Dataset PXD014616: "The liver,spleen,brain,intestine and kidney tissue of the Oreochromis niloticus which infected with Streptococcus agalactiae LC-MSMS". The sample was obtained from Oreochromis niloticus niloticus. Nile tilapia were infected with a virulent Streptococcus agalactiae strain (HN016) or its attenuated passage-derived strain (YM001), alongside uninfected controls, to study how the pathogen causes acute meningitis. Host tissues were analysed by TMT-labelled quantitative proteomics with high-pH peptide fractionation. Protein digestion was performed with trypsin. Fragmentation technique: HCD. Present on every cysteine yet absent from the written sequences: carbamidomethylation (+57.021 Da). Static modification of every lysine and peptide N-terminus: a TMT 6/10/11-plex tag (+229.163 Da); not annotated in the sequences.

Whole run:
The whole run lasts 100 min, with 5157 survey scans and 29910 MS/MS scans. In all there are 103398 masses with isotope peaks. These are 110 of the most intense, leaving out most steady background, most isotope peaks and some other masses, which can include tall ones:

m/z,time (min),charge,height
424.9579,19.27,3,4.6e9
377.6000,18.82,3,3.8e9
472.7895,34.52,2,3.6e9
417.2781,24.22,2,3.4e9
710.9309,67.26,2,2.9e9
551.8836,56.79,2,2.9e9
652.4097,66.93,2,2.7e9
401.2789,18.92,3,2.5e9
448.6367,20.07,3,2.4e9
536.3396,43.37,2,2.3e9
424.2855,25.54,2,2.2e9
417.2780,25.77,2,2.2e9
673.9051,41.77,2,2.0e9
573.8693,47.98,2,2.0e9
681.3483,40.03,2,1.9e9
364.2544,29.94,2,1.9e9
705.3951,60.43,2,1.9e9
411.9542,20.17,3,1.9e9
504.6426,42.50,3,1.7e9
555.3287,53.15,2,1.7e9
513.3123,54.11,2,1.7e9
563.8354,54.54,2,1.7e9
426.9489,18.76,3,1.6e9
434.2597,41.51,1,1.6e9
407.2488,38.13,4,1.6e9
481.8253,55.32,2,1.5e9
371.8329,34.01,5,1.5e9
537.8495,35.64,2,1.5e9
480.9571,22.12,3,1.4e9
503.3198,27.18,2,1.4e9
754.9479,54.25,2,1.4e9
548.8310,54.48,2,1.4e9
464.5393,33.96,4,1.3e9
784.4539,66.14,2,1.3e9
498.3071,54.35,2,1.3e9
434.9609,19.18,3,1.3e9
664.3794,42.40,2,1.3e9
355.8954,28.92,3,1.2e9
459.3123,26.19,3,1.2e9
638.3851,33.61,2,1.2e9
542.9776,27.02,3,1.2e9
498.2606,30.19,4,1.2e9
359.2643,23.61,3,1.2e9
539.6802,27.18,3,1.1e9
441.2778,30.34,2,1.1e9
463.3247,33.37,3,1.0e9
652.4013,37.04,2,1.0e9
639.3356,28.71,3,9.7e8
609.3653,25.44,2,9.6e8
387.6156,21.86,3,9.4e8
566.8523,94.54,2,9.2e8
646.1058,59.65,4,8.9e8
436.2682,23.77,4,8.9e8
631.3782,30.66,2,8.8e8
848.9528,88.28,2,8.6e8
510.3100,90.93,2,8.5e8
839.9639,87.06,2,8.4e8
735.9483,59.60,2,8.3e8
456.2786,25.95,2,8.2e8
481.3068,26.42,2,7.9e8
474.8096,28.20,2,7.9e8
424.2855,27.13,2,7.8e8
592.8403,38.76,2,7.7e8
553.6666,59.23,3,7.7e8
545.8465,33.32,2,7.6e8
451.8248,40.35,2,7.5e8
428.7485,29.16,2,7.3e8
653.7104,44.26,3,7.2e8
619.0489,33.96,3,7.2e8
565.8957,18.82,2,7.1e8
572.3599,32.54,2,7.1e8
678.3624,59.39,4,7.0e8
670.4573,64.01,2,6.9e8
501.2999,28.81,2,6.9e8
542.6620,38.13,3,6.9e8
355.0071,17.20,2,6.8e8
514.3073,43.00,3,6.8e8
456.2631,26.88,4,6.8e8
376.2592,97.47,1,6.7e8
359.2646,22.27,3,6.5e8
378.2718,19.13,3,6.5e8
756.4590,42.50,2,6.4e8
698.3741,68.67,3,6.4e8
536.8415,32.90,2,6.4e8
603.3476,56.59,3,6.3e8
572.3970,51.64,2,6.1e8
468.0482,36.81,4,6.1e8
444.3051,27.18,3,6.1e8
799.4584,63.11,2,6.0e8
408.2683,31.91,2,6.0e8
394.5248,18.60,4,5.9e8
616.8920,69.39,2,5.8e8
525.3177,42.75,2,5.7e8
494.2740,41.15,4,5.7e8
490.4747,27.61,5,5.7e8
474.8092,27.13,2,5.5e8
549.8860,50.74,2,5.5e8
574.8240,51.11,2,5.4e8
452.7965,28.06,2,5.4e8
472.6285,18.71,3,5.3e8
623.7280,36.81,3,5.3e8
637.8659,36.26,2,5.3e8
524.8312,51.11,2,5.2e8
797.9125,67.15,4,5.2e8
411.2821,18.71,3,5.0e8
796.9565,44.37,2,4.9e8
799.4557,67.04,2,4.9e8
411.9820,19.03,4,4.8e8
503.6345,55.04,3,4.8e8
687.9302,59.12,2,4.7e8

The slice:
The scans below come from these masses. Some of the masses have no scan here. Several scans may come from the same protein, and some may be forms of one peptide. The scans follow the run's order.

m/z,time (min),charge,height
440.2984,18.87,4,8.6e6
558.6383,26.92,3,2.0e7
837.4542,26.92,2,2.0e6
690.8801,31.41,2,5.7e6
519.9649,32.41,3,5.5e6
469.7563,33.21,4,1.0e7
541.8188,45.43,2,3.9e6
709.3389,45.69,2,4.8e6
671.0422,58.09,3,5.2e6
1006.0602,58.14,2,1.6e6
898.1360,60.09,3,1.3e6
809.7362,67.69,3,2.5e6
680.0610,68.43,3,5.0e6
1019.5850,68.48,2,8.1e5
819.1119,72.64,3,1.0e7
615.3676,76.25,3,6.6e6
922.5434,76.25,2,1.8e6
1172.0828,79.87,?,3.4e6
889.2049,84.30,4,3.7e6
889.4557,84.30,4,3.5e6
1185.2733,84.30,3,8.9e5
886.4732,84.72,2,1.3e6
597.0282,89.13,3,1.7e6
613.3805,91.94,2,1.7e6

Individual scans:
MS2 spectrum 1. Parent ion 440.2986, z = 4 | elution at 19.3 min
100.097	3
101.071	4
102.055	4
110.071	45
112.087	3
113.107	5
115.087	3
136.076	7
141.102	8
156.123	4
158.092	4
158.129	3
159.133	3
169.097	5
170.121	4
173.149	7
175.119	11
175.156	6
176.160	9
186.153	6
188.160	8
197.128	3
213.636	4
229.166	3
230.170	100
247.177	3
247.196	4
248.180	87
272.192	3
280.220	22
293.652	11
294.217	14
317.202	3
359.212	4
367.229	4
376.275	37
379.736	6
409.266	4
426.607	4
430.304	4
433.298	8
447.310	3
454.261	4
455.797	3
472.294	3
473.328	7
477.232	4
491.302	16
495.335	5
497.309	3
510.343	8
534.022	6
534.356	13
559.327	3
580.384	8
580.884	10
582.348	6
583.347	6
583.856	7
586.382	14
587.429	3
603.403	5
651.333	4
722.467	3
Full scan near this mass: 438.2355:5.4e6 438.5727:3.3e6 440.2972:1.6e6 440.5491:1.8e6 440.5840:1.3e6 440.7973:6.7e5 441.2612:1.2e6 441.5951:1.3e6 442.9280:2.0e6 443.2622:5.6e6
Likeliest peptide: no reliable match

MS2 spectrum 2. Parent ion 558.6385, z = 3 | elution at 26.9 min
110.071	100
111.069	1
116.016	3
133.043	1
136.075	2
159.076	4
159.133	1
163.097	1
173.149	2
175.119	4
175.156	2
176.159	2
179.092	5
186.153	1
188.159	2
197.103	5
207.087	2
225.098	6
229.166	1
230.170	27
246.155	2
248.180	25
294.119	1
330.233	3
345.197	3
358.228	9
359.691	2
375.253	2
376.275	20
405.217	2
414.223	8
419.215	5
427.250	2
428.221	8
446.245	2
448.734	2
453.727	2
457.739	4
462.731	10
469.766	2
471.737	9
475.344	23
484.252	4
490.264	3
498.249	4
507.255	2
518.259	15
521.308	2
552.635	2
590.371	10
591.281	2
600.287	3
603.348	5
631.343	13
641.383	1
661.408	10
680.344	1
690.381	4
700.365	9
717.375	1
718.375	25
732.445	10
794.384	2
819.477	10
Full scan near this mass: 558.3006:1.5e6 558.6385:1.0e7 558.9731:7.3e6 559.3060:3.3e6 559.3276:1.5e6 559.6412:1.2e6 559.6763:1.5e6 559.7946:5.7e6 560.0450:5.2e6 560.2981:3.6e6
Likeliest peptide: QCLSHSAADVK
Chance of being right: 99%
From: NADPH oxidase 2 (LOC100705711, A0A669CBA5)
Annotated peaks: 110.07 is immonium H, 133.04 is immonium C(cam), 159.08 is SA internal, 197.10 is SH-CO internal, 207.09 is SH-H2O internal, 225.10 is SH internal, 230.17 is cleaved tag, 330.23 is a1, 358.23 is b1, 376.28 is y1, 419.22 is b5-H2O++, 428.22 is b5++, 462.73 is b6-H2O++, 469.77 is y7-H2O++, 471.74 is b6++, 475.34 is y2, 490.26 is a2, 498.25 is b7-H2O++, 507.26 is b7++, 518.26 is b2, 552.64 is precursor-H2O+++, 590.37 is y3, 591.28 is b9-H2O++, 600.29 is b9++, 603.35 is a3, 631.34 is b3, 661.41 is y4, 690.38 is a4, 700.37 is b4-H2O, 718.38 is b4, 732.45 is y5, 819.48 is y6

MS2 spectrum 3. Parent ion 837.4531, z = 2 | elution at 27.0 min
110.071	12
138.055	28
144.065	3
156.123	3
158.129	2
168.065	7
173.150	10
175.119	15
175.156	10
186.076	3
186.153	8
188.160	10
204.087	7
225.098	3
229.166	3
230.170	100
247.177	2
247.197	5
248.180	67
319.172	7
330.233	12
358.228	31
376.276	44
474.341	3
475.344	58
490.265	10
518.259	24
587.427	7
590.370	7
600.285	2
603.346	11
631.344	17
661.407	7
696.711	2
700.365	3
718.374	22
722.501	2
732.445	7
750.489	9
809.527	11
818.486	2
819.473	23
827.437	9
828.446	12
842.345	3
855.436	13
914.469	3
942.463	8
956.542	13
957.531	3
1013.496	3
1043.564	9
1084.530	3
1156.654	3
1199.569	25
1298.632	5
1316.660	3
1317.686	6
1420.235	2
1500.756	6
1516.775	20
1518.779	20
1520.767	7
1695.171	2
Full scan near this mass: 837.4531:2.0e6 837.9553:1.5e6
Same neutral mass as scan 2, at another charge and at about the same time. Shared peaks include scan 2's b4, b9++, y1, y2, y3, y4, y5 and y6.
Likeliest peptide: QCLSHSAADVK
Chance of being right: 99%
From: NADPH oxidase 2 (LOC100705711, A0A669CBA5)
Annotated peaks: 110.07 is immonium H, 225.10 is SH internal, 230.17 is cleaved tag, 330.23 is a1, 358.23 is b1, 376.28 is y1, 475.34 is y2, 490.27 is a2, 518.26 is b2, 590.37 is y3, 600.29 is b9++, 603.35 is a3, 631.34 is b3, 661.41 is y4, 700.37 is b4-H2O, 718.37 is b4, 732.45 is y5, 819.47 is y6, 827.44 is a5, 828.45 is precursor-H2O++, 855.44 is b5, 914.47 is a6, 942.46 is b6, 956.54 is y7, 1013.50 is b7, 1043.56 is y8, 1084.53 is b8, 1156.65 is y9, 1199.57 is b9, 1298.63 is b10

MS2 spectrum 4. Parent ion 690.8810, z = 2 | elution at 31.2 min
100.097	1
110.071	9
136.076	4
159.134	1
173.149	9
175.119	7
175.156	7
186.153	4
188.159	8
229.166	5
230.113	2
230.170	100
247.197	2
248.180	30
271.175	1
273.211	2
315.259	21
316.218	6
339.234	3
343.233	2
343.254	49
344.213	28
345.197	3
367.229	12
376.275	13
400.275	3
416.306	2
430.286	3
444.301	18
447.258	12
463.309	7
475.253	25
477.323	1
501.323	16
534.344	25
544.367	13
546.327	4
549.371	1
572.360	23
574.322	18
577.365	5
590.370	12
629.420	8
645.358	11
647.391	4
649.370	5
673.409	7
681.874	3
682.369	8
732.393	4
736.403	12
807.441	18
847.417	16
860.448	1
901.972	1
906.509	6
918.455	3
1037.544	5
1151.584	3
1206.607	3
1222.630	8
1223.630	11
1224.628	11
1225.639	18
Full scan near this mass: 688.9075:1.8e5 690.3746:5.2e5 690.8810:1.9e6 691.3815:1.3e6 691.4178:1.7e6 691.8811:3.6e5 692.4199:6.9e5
Likeliest peptide: NMVASDASK
Chance of being right: 99%
From: Bleomycin hydrolase (BLMH, I3JMG2)
Annotated peaks: 230.17 is cleaved tag, 316.22 is a1, 344.21 is b1, 376.28 is y1, 447.26 is a2, 463.31 is y2, 475.25 is b2, 534.34 is y3, 546.33 is a3, 574.32 is b3, 645.36 is b4, 649.37 is y4, 681.87 is precursor-H2O++, 682.37 is precursor-NH3++, 732.39 is b5, 736.40 is y5, 807.44 is y6, 847.42 is b6, 906.51 is y7, 918.46 is b7, 1037.54 is y8

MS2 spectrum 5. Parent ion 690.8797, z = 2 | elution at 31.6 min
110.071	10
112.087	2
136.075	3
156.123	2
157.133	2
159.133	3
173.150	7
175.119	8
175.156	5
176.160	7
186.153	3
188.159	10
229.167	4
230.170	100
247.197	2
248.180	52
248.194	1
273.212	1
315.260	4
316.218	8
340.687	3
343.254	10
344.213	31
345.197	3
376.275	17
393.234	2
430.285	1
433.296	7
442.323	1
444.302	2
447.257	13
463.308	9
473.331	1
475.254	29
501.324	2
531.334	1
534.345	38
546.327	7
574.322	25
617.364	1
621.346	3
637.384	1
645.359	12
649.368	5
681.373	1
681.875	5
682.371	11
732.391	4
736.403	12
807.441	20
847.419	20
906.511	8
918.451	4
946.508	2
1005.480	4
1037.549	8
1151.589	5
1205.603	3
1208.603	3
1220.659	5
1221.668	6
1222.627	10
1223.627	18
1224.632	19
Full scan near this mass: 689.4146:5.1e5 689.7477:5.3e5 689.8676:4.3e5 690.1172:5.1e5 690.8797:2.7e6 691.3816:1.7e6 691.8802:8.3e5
The same precursor as scan 4 and at about the same time. Shared peaks include scan 4's y1, y2, y3, y4, y5, y6, y7 and y8.
Likeliest peptide: NMVASDASK
Chance of being right: 99%
From: Bleomycin hydrolase (BLMH, I3JMG2)
Annotated peaks: 230.17 is cleaved tag, 316.22 is a1, 344.21 is b1, 376.28 is y1, 447.26 is a2, 463.31 is y2, 475.25 is b2, 534.35 is y3, 546.33 is a3, 574.32 is b3, 617.36 is a4, 645.36 is b4, 649.37 is y4, 681.88 is precursor-H2O++, 682.37 is precursor-NH3++, 732.39 is b5, 736.40 is y5, 807.44 is y6, 847.42 is b6, 906.51 is y7, 918.45 is b7, 1005.48 is b8, 1037.55 is y8

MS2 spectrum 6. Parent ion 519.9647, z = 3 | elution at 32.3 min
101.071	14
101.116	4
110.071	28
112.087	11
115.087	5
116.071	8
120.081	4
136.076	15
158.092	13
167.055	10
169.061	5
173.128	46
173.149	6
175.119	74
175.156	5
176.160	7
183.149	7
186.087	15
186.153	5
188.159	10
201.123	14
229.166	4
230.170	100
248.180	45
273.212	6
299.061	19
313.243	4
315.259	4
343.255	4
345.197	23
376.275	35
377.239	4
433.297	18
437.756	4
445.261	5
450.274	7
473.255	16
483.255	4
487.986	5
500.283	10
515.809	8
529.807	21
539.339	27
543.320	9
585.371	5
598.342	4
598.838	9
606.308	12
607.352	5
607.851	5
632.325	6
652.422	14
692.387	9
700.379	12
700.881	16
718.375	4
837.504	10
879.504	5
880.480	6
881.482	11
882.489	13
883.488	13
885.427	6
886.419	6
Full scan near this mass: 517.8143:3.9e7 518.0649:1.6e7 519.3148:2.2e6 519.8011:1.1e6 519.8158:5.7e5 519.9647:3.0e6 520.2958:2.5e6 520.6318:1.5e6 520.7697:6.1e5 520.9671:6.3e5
Likeliest peptide: DQPMKPLDR
Chance of being right: 50%
Other contenders: something else (50%)
From: Uncharacterized protein (A0A669C5G7), if the peptide is right
Annotated peaks: 101.07 is immonium Q, 112.09 is immonium R-NH3, 158.09 is y1-NH3, 175.12 is y1, 230.17 is cleaved tag, 345.20 is b1, 445.26 is a2, 473.26 is b2, 483.26 is y4-NH3, 500.28 is y4, 529.81 is b5++, 543.32 is y7++, 598.34 is y8-H2O++, 598.84 is y8-NH3++, 607.35 is y8++, 607.85 is y8++ isotope, 692.39 is b8++

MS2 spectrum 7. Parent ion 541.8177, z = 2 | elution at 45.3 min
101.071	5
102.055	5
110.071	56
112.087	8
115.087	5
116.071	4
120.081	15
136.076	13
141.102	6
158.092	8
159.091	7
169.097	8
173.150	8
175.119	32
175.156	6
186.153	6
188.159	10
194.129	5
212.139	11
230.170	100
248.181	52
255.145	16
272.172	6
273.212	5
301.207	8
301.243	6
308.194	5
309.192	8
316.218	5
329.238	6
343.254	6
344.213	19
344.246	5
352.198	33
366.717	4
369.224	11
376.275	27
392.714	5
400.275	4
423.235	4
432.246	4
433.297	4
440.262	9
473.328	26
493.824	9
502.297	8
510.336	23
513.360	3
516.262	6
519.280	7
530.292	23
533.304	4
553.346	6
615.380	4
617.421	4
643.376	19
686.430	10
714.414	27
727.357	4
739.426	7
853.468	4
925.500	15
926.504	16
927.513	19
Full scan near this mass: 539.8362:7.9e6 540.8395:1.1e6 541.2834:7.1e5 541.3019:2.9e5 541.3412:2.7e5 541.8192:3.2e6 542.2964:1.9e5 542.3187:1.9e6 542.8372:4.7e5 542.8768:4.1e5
Likeliest peptide: NWIAPPR
Chance of being right: 99%
From: Desmoglein-2 (LOC102081358, I3JTH4)
Annotated peaks: 112.09 is immonium R-NH3, 158.09 is y1-NH3, 159.09 is immonium W, 175.12 is y1, 230.17 is cleaved tag, 255.15 is y2-NH3, 272.17 is y2, 316.22 is a1, 344.21 is b1, 352.20 is y3-NH3, 369.22 is y3, 423.24 is y4-NH3, 440.26 is y4, 502.30 is a2, 530.29 is b2, 533.30 is precursor-NH3++, 553.35 is y5, 615.38 is a3, 643.38 is b3, 714.41 is b4, 739.43 is y6

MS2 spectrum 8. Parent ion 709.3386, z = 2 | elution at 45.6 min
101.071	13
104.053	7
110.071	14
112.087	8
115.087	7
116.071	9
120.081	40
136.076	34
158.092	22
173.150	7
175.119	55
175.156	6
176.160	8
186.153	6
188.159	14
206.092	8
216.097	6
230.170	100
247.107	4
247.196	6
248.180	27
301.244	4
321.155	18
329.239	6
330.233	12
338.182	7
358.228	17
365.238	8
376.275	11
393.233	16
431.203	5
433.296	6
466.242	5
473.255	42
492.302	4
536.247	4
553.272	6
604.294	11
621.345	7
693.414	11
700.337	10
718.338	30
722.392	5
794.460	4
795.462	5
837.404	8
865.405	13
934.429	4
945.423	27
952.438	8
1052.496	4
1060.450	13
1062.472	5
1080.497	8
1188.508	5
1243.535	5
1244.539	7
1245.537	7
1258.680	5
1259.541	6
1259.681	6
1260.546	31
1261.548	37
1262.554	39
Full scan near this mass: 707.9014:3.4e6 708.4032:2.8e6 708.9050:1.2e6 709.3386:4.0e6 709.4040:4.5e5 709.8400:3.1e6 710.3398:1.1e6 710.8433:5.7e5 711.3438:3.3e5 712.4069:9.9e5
Likeliest peptide: QDMNFSQYR
Chance of being right: 99%
From: Desmoglein-2 (LOC102081358, I3JTH4)
Annotated peaks: 101.07 is immonium Q, 104.05 is immonium M, 112.09 is immonium R-NH3, 120.08 is immonium F, 136.08 is immonium Y, 158.09 is y1-NH3, 175.12 is y1, 216.10 is SQ internal, 230.17 is cleaved tag, 321.16 is y2-NH3, 330.23 is a1, 338.18 is y2, 358.23 is b1, 466.24 is y3, 473.26 is b2, 536.25 is y4-NH3, 553.27 is y4, 604.29 is b3, 700.34 is y5, 718.34 is b4, 865.41 is b5, 934.43 is b6-H2O, 945.42 is y7, 952.44 is b6, 1052.50 is a7, 1060.45 is y8, 1080.50 is b7

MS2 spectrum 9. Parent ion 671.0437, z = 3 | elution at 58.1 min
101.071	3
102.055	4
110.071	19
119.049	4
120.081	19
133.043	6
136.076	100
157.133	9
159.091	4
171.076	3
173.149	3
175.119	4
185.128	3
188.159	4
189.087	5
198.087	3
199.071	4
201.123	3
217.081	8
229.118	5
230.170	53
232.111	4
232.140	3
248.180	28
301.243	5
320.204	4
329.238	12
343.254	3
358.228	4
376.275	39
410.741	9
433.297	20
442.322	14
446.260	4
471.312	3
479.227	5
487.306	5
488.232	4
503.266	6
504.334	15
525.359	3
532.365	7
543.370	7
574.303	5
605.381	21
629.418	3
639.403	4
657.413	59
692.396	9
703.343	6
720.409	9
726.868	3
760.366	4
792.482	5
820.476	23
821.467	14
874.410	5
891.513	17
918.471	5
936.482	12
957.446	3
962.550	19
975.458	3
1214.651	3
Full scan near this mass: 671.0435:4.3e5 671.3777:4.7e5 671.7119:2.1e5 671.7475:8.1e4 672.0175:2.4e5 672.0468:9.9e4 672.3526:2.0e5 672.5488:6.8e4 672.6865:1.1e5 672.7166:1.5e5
Likeliest peptide: VITNYAAIDTDTQK
Chance of being right: 99%
From: Desmoglein-2 (LOC102081358, I3JTH4)
Annotated peaks: 101.07 is immonium Q, 136.08 is immonium Y, 157.13 is AI-CO internal, 185.13 is AI internal, 189.09 is DT-CO internal, 199.07 is DT-H2O internal, 201.12 is ID-CO internal, 217.08 is DT internal, 229.12 is ID internal, 230.17 is cleaved tag, 301.24 is a1, 329.24 is b1, 376.28 is y1, 442.32 is b2, 487.31 is y2-NH3, 504.33 is y2, 525.36 is b3-H2O, 543.37 is b3, 605.38 is y3, 629.42 is a4, 639.40 is b4-H2O, 657.41 is b4, 720.41 is y4, 792.48 is a5, 820.48 is b5, 891.51 is b6, 918.47 is y6-H2O, 936.48 is y6, 962.55 is b7

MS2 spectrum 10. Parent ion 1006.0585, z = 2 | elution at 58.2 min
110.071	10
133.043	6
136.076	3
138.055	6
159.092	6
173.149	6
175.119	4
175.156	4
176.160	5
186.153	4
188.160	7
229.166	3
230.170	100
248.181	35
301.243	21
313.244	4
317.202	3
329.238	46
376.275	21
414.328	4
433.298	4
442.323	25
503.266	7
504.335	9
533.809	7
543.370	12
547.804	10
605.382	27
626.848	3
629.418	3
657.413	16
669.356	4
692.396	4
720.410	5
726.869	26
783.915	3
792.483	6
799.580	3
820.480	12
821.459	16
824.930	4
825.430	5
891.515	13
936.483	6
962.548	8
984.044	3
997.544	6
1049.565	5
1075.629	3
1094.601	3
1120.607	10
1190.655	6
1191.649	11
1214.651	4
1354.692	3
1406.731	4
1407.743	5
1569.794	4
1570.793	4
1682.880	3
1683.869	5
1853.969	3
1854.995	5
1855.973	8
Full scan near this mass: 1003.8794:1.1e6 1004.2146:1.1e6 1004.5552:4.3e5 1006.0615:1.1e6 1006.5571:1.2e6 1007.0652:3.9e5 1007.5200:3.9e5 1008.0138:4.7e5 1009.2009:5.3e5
Same neutral mass as scan 9, at another charge and at about the same time. Shared peaks include that scan's b5, b6, b7, y1, y2, y3, y4 and y6.
Likeliest peptide: VITNYAAIDTDTQK
Chance of being right: 99%
From: Desmoglein-2 (LOC102081358, I3JTH4)
Annotated peaks: 136.08 is immonium Y, 230.17 is cleaved tag, 301.24 is a1, 329.24 is b1, 376.28 is y1, 414.33 is a2, 442.32 is b2, 504.34 is y2, 543.37 is b3, 605.38 is y3, 629.42 is a4, 657.41 is b4, 720.41 is y4, 792.48 is a5, 820.48 is b5, 821.46 is y5, 891.52 is b6, 936.48 is y6, 962.55 is b7, 997.54 is precursor-NH3++, 1049.57 is y7, 1075.63 is b8, 1120.61 is y8, 1190.66 is b9, 1191.65 is y9, 1354.69 is y10, 1406.73 is b11, 1407.74 is b11 isotope, 1569.79 is y12, 1570.79 is y12 isotope, 1682.88 is y13, 1683.87 is y13 isotope

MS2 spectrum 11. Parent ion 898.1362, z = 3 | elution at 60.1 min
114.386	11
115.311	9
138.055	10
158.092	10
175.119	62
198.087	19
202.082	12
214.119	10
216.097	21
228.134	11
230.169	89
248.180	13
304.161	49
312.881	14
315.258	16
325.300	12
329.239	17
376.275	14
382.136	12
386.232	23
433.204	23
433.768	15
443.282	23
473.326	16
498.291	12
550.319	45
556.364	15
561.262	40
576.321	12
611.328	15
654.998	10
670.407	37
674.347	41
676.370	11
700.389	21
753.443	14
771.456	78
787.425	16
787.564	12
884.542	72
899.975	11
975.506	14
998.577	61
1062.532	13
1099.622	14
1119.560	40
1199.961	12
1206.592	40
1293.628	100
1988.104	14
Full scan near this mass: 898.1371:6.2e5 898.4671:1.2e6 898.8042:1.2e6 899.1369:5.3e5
Likeliest peptide: VNINTLNTSNVSSGSSTIIQEER
Chance of being right: 99%
From: Desmoglein-2 (LOC102081358, I3JTH4)
Annotated peaks: 158.09 is y1-NH3, 175.12 is y1, 198.09 is NT-H2O internal, 202.08 is SN internal, 214.12 is NV internal, 216.10 is NT internal, 228.13 is NI internal, 230.17 is cleaved tag, 304.16 is y2, 329.24 is b1, 433.20 is y3, 443.28 is b2, 556.36 is b3, 561.26 is y4, 670.41 is b4, 674.35 is y5, 753.44 is b5-H2O, 771.46 is b5, 787.43 is y6, 884.54 is b6, 975.51 is y8, 998.58 is b7, 1062.53 is y9, 1099.62 is b8, 1119.56 is y10, 1206.59 is y11, 1293.63 is y12

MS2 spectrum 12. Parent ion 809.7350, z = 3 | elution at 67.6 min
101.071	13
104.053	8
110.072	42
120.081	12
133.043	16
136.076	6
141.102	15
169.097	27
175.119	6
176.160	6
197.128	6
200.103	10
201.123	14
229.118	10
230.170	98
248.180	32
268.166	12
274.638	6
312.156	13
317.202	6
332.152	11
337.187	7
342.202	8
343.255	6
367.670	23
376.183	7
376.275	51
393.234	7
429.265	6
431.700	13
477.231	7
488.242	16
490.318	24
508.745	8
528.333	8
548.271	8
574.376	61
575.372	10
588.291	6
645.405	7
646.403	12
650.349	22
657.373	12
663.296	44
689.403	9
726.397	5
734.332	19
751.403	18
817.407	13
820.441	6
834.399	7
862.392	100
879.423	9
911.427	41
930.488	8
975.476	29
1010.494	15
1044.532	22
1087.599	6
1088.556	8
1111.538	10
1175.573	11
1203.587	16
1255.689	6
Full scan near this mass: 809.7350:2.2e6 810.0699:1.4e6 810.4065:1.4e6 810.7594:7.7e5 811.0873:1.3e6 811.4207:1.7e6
Likeliest peptide: SCADAQIIDLTVCTCNK
Chance of being right: 90%
From: Desmoglein-2 (LOC102081358, I3JTH4)
Annotated peaks: 101.07 is immonium Q, 133.04 is immonium C(cam), 230.17 is cleaved tag, 317.20 is b1, 342.20 is IID internal, 376.28 is y1, 477.23 is b2, 490.32 is y2, 548.27 is b3, 650.35 is y3, 663.30 is b4, 734.33 is b5, 751.40 is y4, 834.40 is a6, 862.39 is b6, 911.43 is y5, 975.48 is b7, 1010.49 is y6, 1088.56 is b8, 1111.54 is y7, 1203.59 is b9

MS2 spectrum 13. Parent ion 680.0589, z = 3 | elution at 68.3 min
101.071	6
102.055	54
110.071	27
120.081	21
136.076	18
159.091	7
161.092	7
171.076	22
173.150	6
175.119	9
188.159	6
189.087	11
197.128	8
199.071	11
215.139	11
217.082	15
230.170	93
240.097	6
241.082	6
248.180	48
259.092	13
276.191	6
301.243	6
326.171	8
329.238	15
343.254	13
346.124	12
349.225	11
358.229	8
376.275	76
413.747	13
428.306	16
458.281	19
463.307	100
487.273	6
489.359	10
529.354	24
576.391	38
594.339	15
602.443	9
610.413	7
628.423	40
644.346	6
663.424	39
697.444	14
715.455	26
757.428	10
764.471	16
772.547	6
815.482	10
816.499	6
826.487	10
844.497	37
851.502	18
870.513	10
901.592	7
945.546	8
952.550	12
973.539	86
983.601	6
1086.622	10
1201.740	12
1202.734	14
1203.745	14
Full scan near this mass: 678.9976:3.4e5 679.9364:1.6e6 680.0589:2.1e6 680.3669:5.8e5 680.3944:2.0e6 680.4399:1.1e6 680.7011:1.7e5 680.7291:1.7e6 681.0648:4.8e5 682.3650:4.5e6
Likeliest peptide: VVTVSEELTSTSLSK
Chance of being right: 99%
From: Desmoglein-2 (LOC102081358, I3JTH4)
Annotated peaks: 102.06 is immonium E, 161.09 is TS-CO internal, 171.08 is TS-H2O internal, 189.09 is TS internal, 197.13 is LT-H2O internal, 199.07 is SE-H2O internal, 215.14 is LT internal, 217.08 is SE internal, 230.17 is cleaved tag, 241.08 is EE-H2O internal, 259.09 is EE internal, 301.24 is a1, 329.24 is b1, 346.12 is SEE internal, 376.28 is y1, 428.31 is b2, 463.31 is y2, 529.35 is b3, 576.39 is y3, 610.41 is b4-H2O, 628.42 is b4, 663.42 is y4, 697.44 is b5-H2O, 715.46 is b5, 764.47 is y5, 816.50 is a6, 826.49 is b6-H2O, 844.50 is b6, 851.50 is y6, 945.55 is a7, 952.55 is y7, 973.54 is b7, 1086.62 is b8
Likely co-fragmented peptide: LDEGILLK, 2+, precursor 679.94. Ions: 458.28 is b2, 489.36 is y2, 602.44 is y3, 644.35 is b4, 757.43 is b5, 772.55 is y5, 870.51 is b6, 901.59 is y6, 983.60 is b7

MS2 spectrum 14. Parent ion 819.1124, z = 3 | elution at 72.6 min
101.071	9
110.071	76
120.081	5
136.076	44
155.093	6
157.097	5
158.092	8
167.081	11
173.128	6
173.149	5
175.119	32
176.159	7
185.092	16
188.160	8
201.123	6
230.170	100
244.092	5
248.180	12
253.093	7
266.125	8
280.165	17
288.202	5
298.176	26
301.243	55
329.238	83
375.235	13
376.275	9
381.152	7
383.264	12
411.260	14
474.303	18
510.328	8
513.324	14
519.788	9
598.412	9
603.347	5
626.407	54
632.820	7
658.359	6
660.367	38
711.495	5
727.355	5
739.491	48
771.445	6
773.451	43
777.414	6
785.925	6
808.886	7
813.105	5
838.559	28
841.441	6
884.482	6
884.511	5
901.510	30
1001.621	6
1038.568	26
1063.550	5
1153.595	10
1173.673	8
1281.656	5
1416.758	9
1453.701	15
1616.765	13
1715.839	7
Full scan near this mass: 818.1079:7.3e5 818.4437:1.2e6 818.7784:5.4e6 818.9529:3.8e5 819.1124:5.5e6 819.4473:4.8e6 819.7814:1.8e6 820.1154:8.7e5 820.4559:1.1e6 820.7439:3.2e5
Likeliest peptide: unknown

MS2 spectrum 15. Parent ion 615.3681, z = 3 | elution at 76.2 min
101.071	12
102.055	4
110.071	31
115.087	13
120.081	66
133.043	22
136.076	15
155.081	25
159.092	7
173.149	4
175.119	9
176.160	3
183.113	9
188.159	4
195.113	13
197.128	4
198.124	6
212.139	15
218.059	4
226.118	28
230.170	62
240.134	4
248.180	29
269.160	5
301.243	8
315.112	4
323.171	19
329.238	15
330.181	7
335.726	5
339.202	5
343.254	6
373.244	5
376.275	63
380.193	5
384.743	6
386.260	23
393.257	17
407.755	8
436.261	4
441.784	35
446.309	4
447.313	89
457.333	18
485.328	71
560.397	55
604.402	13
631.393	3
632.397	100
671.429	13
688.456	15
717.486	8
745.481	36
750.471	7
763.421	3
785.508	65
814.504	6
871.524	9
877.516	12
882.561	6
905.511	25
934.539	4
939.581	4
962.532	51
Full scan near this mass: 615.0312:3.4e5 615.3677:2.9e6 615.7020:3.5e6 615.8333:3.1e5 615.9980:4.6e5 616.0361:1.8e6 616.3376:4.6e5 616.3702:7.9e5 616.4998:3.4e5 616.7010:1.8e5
Likeliest peptide: VGVFLCGPPQLAK
Chance of being right: 99%
From: NADPH oxidase 2 (LOC100705711, A0A669CBA5)
Annotated peaks: 101.07 is immonium Q, 120.08 is immonium F, 133.04 is immonium C(cam), 155.08 is GP internal, 195.11 is PP internal, 198.12 is PQ-CO internal, 218.06 is CG internal, 226.12 is PQ internal, 230.17 is cleaved tag, 301.24 is a1, 315.11 is CGP internal, 323.17 is PPQ internal, 329.24 is b1, 339.20 is PQL internal, 376.28 is y1, 380.19 is GPPQ internal, 384.74 is y5-NH3++, 386.26 is b2, 393.26 is y5++, 441.78 is y6++, 447.31 is y2, 457.33 is a3, 485.33 is b3, 560.40 is y3, 604.40 is a4, 632.40 is b4, 671.43 is y4-NH3, 688.46 is y4, 717.49 is a5, 745.48 is b5, 785.51 is y5, 877.52 is a6, 882.56 is y6, 905.51 is b6, 934.54 is a7, 939.58 is y7, 962.53 is b7

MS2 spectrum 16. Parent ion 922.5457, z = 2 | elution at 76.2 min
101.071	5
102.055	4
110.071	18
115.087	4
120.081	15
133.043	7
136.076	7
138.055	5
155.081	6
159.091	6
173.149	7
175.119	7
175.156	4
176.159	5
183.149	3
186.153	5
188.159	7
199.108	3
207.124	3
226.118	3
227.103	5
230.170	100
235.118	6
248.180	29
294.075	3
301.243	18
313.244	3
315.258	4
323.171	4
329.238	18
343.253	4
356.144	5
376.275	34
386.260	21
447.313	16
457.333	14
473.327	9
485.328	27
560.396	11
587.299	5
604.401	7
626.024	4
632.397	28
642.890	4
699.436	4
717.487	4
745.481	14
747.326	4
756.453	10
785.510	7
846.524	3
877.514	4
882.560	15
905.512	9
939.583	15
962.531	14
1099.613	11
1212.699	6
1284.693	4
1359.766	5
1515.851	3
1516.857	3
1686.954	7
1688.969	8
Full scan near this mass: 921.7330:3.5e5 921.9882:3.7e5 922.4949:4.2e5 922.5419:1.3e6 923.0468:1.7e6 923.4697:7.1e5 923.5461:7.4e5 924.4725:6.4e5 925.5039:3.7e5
Same neutral mass as scan 15, at another charge and at about the same time. Recurring here: that scan's b6, b7, y1, y2, y3, y5, y6 and y7.
Likeliest peptide: VGVFLCGPPQLAK
Chance of being right: 99%
From: NADPH oxidase 2 (LOC100705711, A0A669CBA5)
Annotated peaks: 101.07 is immonium Q, 120.08 is immonium F, 133.04 is immonium C(cam), 155.08 is GP internal, 226.12 is PQ internal, 230.17 is cleaved tag, 301.24 is a1, 323.17 is PPQ internal, 329.24 is b1, 376.28 is y1, 386.26 is b2, 447.31 is y2, 457.33 is a3, 485.33 is b3, 560.40 is y3, 604.40 is a4, 632.40 is b4, 717.49 is a5, 745.48 is b5, 785.51 is y5, 877.51 is a6, 882.56 is y6, 905.51 is b6, 939.58 is y7, 962.53 is b7, 1099.61 is y8, 1212.70 is y9, 1284.69 is b10, 1359.77 is y10, 1515.85 is y12, 1516.86 is y12 isotope

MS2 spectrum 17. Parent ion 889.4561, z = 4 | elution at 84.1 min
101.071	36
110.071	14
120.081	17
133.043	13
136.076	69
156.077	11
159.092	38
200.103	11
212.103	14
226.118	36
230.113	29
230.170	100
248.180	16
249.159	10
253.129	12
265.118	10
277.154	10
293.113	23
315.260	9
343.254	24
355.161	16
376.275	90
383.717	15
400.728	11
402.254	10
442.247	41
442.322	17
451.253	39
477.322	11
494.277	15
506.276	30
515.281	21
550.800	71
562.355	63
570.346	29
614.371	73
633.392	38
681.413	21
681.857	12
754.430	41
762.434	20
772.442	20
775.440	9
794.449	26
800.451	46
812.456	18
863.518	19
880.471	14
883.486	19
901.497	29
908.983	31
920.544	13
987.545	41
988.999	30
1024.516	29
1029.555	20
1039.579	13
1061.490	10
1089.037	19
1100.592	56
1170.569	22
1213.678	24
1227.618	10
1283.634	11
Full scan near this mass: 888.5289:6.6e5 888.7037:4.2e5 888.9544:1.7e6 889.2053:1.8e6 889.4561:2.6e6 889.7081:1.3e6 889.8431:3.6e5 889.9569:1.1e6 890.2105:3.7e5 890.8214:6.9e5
Likeliest peptide: IVGDWTQALYEACGGDKNEPQEAWK as its M+2 isotope
Chance of being right: 99%
From: NADPH oxidase 2 (LOC100705711, A0A669CBA5)
Annotated peaks: 101.07 is immonium Q, 133.04 is immonium C(cam), 136.08 is immonium Y, 159.09 is immonium W, 200.10 is QA internal, 212.10 is TQ-H2O internal, 226.12 is PQ internal, 230.11 is TQ internal, 230.17 is cleaved tag, 249.16 is LY-CO internal, 265.12 is YE-CO internal, 277.15 is LY internal, 293.11 is YE internal, 315.26 is a1, 343.25 is b1, 355.16 is EPQ internal, 376.28 is y1, 442.32 is b2, 494.28 is y6++, 562.36 is y2, 614.37 is b4, 633.39 is y3, 762.43 is y4, 794.45 is y9++, 800.45 is b5, 880.47 is y11++, 883.49 is b6-H2O, 901.50 is b6, 908.98 is y12++, 987.55 is y6, 989.00 is y13++, 1024.52 is y14++, 1029.56 is b7, 1089.04 is y15++, 1100.59 is b8, 1170.57 is y16++, 1213.68 is b9, 1283.63 is b19++

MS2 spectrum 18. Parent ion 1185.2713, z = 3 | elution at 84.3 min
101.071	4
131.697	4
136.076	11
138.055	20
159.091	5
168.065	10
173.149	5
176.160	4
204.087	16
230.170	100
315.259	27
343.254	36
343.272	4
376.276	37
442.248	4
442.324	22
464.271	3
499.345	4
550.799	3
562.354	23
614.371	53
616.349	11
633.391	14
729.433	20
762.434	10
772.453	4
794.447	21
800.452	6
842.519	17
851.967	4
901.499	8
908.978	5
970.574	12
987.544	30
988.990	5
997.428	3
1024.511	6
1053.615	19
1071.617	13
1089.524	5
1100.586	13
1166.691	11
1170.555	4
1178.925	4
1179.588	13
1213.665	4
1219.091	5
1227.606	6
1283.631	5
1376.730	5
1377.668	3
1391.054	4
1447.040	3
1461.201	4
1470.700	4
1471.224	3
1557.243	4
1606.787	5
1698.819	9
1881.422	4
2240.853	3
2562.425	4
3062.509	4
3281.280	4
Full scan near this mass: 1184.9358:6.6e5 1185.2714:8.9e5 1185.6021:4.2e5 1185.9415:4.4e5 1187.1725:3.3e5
Likeliest peptide: IVGDWTQALYEACGGDKNEPQEAWK as its M+1 isotope
Chance of being right: 99%
From: NADPH oxidase 2 (LOC100705711, A0A669CBA5)
Annotated peaks: 101.07 is immonium Q, 136.08 is immonium Y, 159.09 is immonium W, 230.17 is cleaved tag, 315.26 is a1, 343.25 is b1, 376.28 is y1, 442.32 is b2, 499.35 is b3, 562.35 is y2, 614.37 is b4, 633.39 is y3, 762.43 is y4, 772.45 is a5, 794.45 is y9++, 800.45 is b5, 851.97 is y10++, 901.50 is b6, 908.98 is y12++, 987.54 is y6, 988.99 is y13++, 1024.51 is y14++, 1100.59 is b8, 1170.56 is y16++, 1178.93 is precursor-H2O+++, 1213.67 is b9, 1219.09 is b18++, 1283.63 is b19++, 1376.73 is b10, 1461.20 is y21-H2O++

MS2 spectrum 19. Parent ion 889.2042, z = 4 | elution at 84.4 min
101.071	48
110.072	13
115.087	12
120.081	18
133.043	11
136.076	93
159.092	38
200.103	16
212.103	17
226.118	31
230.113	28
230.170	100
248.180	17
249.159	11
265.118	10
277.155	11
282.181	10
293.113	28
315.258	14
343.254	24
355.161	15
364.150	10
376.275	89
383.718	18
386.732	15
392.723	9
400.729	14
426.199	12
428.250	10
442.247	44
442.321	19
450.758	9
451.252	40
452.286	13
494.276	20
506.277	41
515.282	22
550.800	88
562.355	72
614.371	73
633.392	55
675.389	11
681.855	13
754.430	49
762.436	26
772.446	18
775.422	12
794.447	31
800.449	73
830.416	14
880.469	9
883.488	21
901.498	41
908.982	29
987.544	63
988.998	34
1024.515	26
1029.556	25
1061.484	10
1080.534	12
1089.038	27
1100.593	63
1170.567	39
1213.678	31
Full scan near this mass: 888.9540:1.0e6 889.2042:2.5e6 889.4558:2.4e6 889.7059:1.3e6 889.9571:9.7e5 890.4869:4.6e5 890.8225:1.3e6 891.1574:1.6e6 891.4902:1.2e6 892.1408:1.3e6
Likeliest peptide: IVGDWTQALYEACGGDKNEPQEAWK as its M+1 isotope
Chance of being right: 99%
From: NADPH oxidase 2 (LOC100705711, A0A669CBA5)
Annotated peaks: 101.07 is immonium Q, 133.04 is immonium C(cam), 136.08 is immonium Y, 159.09 is immonium W, 200.10 is QA internal, 212.10 is TQ-H2O internal, 226.12 is PQ internal, 230.11 is TQ internal, 230.17 is cleaved tag, 249.16 is LY-CO internal, 265.12 is YE-CO internal, 277.16 is LY internal, 293.11 is YE internal, 315.26 is a1, 343.25 is b1, 355.16 is EPQ internal, 364.15 is YEA internal, 376.28 is y1, 426.20 is PQEA internal, 442.32 is b2, 494.28 is y6++, 562.36 is y2, 614.37 is b4, 633.39 is y3, 762.44 is y4, 794.45 is y9++, 800.45 is b5, 880.47 is y11++, 883.49 is b6-H2O, 901.50 is b6, 908.98 is y12++, 987.54 is y6, 989.00 is y13++, 1024.52 is y14++, 1029.56 is b7, 1080.53 is y15-NH3++, 1089.04 is y15++, 1100.59 is b8, 1170.57 is y16++, 1213.68 is b9

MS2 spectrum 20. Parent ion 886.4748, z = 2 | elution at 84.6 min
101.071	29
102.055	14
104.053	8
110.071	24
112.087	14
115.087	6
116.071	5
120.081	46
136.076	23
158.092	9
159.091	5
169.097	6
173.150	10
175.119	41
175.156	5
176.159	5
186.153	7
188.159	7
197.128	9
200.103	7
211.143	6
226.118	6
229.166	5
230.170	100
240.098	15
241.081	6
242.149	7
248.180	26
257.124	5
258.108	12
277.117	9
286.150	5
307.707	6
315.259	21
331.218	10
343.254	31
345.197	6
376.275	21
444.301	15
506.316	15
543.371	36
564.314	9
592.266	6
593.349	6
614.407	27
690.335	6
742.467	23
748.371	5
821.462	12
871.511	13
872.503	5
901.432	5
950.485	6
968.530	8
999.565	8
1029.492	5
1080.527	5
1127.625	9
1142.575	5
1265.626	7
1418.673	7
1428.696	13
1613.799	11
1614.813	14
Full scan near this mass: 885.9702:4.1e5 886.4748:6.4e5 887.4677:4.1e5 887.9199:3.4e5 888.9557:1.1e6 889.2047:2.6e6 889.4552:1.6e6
Likeliest peptide: LYSVEFLGNMVGGR as its M+1 isotope
Chance of being right: 99%
From: Bleomycin hydrolase (BLMH, I3JMG2)
Annotated peaks: 102.06 is immonium E, 104.05 is immonium M, 112.09 is immonium R-NH3, 120.08 is immonium F, 136.08 is immonium Y, 158.09 is y1-NH3, 175.12 is y1, 230.17 is cleaved tag, 315.26 is a1, 343.25 is b1, 506.32 is b2, 593.35 is b3, 690.34 is y7, 821.46 is b5, 950.49 is y9, 968.53 is b6, 1265.63 is y12, 1428.70 is y13

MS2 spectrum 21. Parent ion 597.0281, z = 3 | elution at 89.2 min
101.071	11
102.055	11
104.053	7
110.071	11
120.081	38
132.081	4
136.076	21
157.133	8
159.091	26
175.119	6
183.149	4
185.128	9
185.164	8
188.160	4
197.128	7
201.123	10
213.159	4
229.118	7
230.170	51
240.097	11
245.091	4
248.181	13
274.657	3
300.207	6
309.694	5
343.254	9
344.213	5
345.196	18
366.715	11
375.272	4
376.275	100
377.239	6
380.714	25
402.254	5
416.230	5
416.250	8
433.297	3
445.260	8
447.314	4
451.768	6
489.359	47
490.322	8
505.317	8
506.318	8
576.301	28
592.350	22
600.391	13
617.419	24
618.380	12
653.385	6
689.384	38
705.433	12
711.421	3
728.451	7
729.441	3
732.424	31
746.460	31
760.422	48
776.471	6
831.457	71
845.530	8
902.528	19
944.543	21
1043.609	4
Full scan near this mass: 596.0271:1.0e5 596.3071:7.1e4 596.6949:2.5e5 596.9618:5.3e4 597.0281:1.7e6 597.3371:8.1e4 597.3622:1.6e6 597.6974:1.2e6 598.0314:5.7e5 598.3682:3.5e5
Likeliest peptide: NTMLAALVEQLK
Chance of being right: 99%
From: Tripartite motif-containing protein 16-like (LOC100694726, A0A669EDR8)
Annotated peaks: 101.07 is immonium Q, 102.06 is immonium E, 104.05 is immonium M, 157.13 is LA-CO internal, 185.13 is LA internal, 185.16 is LV-CO internal, 201.12 is VE-CO internal, 213.16 is LV internal, 229.12 is VE internal, 230.17 is cleaved tag, 344.21 is b1, 376.28 is y1, 445.26 is b2, 489.36 is y2, 506.32 is y7-H2O++, 576.30 is b3, 600.39 is y3-NH3, 617.42 is y3, 689.38 is b4, 728.45 is y4-H2O, 729.44 is y4-NH3, 746.46 is y4, 760.42 is b5, 831.46 is b6, 845.53 is y5, 944.54 is b7, 1043.61 is b8
Likely co-fragmented peptide: FLQNVALALSEK, 3+, precursor 597.70. Ions: 490.32 is b2, 505.32 is y2, 592.35 is y3, 618.38 is b3, 705.43 is y4, 732.42 is b4, 776.47 is y5, 902.53 is b6

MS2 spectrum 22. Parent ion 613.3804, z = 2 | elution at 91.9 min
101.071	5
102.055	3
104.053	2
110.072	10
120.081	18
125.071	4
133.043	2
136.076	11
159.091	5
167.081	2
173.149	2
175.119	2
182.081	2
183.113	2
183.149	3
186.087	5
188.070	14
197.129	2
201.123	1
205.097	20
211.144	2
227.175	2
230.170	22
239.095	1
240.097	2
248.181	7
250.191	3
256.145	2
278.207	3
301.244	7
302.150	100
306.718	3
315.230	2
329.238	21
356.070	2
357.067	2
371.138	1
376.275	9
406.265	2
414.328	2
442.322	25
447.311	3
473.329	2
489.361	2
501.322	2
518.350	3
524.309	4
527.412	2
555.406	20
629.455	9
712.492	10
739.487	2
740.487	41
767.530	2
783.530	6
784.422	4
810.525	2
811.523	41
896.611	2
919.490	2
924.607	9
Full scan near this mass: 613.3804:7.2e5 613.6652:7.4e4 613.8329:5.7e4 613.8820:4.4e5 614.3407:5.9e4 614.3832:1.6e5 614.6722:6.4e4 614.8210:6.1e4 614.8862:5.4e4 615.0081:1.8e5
Likeliest peptide: VLLGQALPW
Chance of being right: 99%
From: NADPH oxidase 2 (LOC100705711, A0A669CBA5)
Annotated peaks: 101.07 is immonium Q, 159.09 is immonium W, 183.15 is LP-CO internal, 186.09 is GQ internal, 205.10 is y1, 211.14 is LP internal, 227.18 is LL internal, 230.17 is cleaved tag, 301.24 is a1, 302.15 is y2, 329.24 is b1, 414.33 is a2, 442.32 is b2, 527.41 is a3, 555.41 is b3, 712.49 is a5, 740.49 is b5, 783.53 is a6, 811.52 is b6, 896.61 is a7, 924.61 is b7

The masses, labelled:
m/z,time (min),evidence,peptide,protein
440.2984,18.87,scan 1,unknown,-
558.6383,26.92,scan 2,QCLSHSAADVK,NADPH oxidase 2 (A0A669CBA5)
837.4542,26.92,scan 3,QCLSHSAADVK,NADPH oxidase 2 (A0A669CBA5)
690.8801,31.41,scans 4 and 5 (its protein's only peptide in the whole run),NMVASDASK,BLMH (rests on one peptide)
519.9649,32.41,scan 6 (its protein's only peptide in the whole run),DQPMKPLDR (uncertain),"Uncharacterized protein (A0A669C5G7), if the peptide is right (rests on one peptide)"
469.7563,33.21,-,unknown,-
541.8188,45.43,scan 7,NWIAPPR,Desmoglein-2 (I3JTH4)
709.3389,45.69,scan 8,QDMNFSQYR,Desmoglein-2 (I3JTH4)
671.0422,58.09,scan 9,VITNYAAIDTDTQK,Desmoglein-2 (I3JTH4)
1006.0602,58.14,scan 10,VITNYAAIDTDTQK,Desmoglein-2 (I3JTH4)
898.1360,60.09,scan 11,VNINTLNTSNVSSGSSTIIQEER,Desmoglein-2 (I3JTH4)
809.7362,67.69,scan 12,SCADAQIIDLTVCTCNK,Desmoglein-2 (I3JTH4)
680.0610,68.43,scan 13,VVTVSEELTSTSLSK,Desmoglein-2 (I3JTH4)
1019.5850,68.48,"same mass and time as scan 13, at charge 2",VVTVSEELTSTSLSK,Desmoglein-2 (I3JTH4)
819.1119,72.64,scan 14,unknown,-
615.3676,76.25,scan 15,VGVFLCGPPQLAK,NADPH oxidase 2 (A0A669CBA5)
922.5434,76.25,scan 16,VGVFLCGPPQLAK,NADPH oxidase 2 (A0A669CBA5)
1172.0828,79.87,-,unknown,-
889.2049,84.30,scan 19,IVGDWTQALYEACGGDKNEPQEAWK as its M+1 isotope,NADPH oxidase 2 (A0A669CBA5)
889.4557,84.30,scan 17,IVGDWTQALYEACGGDKNEPQEAWK as its M+2 isotope,NADPH oxidase 2 (A0A669CBA5)
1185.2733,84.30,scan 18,IVGDWTQALYEACGGDKNEPQEAWK as its M+1 isotope,NADPH oxidase 2 (A0A669CBA5)
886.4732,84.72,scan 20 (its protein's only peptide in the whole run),LYSVEFLGNMVGGR as its M+1 isotope,BLMH (rests on one peptide)
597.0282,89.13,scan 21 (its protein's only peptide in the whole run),NTMLAALVEQLK,Tripartite motif-containing protein 16-like (A0A669EDR8) (rests on one peptide)
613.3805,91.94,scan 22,VLLGQALPW,NADPH oxidase 2 (A0A669CBA5)

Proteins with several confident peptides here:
- Scans 2, 3, 15, 16, 17, 18, 19 and 22: 4 peptides of NADPH oxidase 2 (LOC100705711, A0A669CBA5). These scans cover residues 43-51, 355-379, 530-542 and 547-557 of its 565 residues.
- Scans 4, 5 and 20: 2 peptides of Bleomycin hydrolase (BLMH, I3JMG2). These scans cover residues 194-202 and 283-296 of its 453 residues.
- Scans 7, 8, 9, 10, 11, 12 and 13: 6 peptides of Desmoglein-2 (LOC102081358, I3JTH4). These scans cover residues 37-43, 380-408, 565-581, 740-748 and 875-897 of its 1105 residues.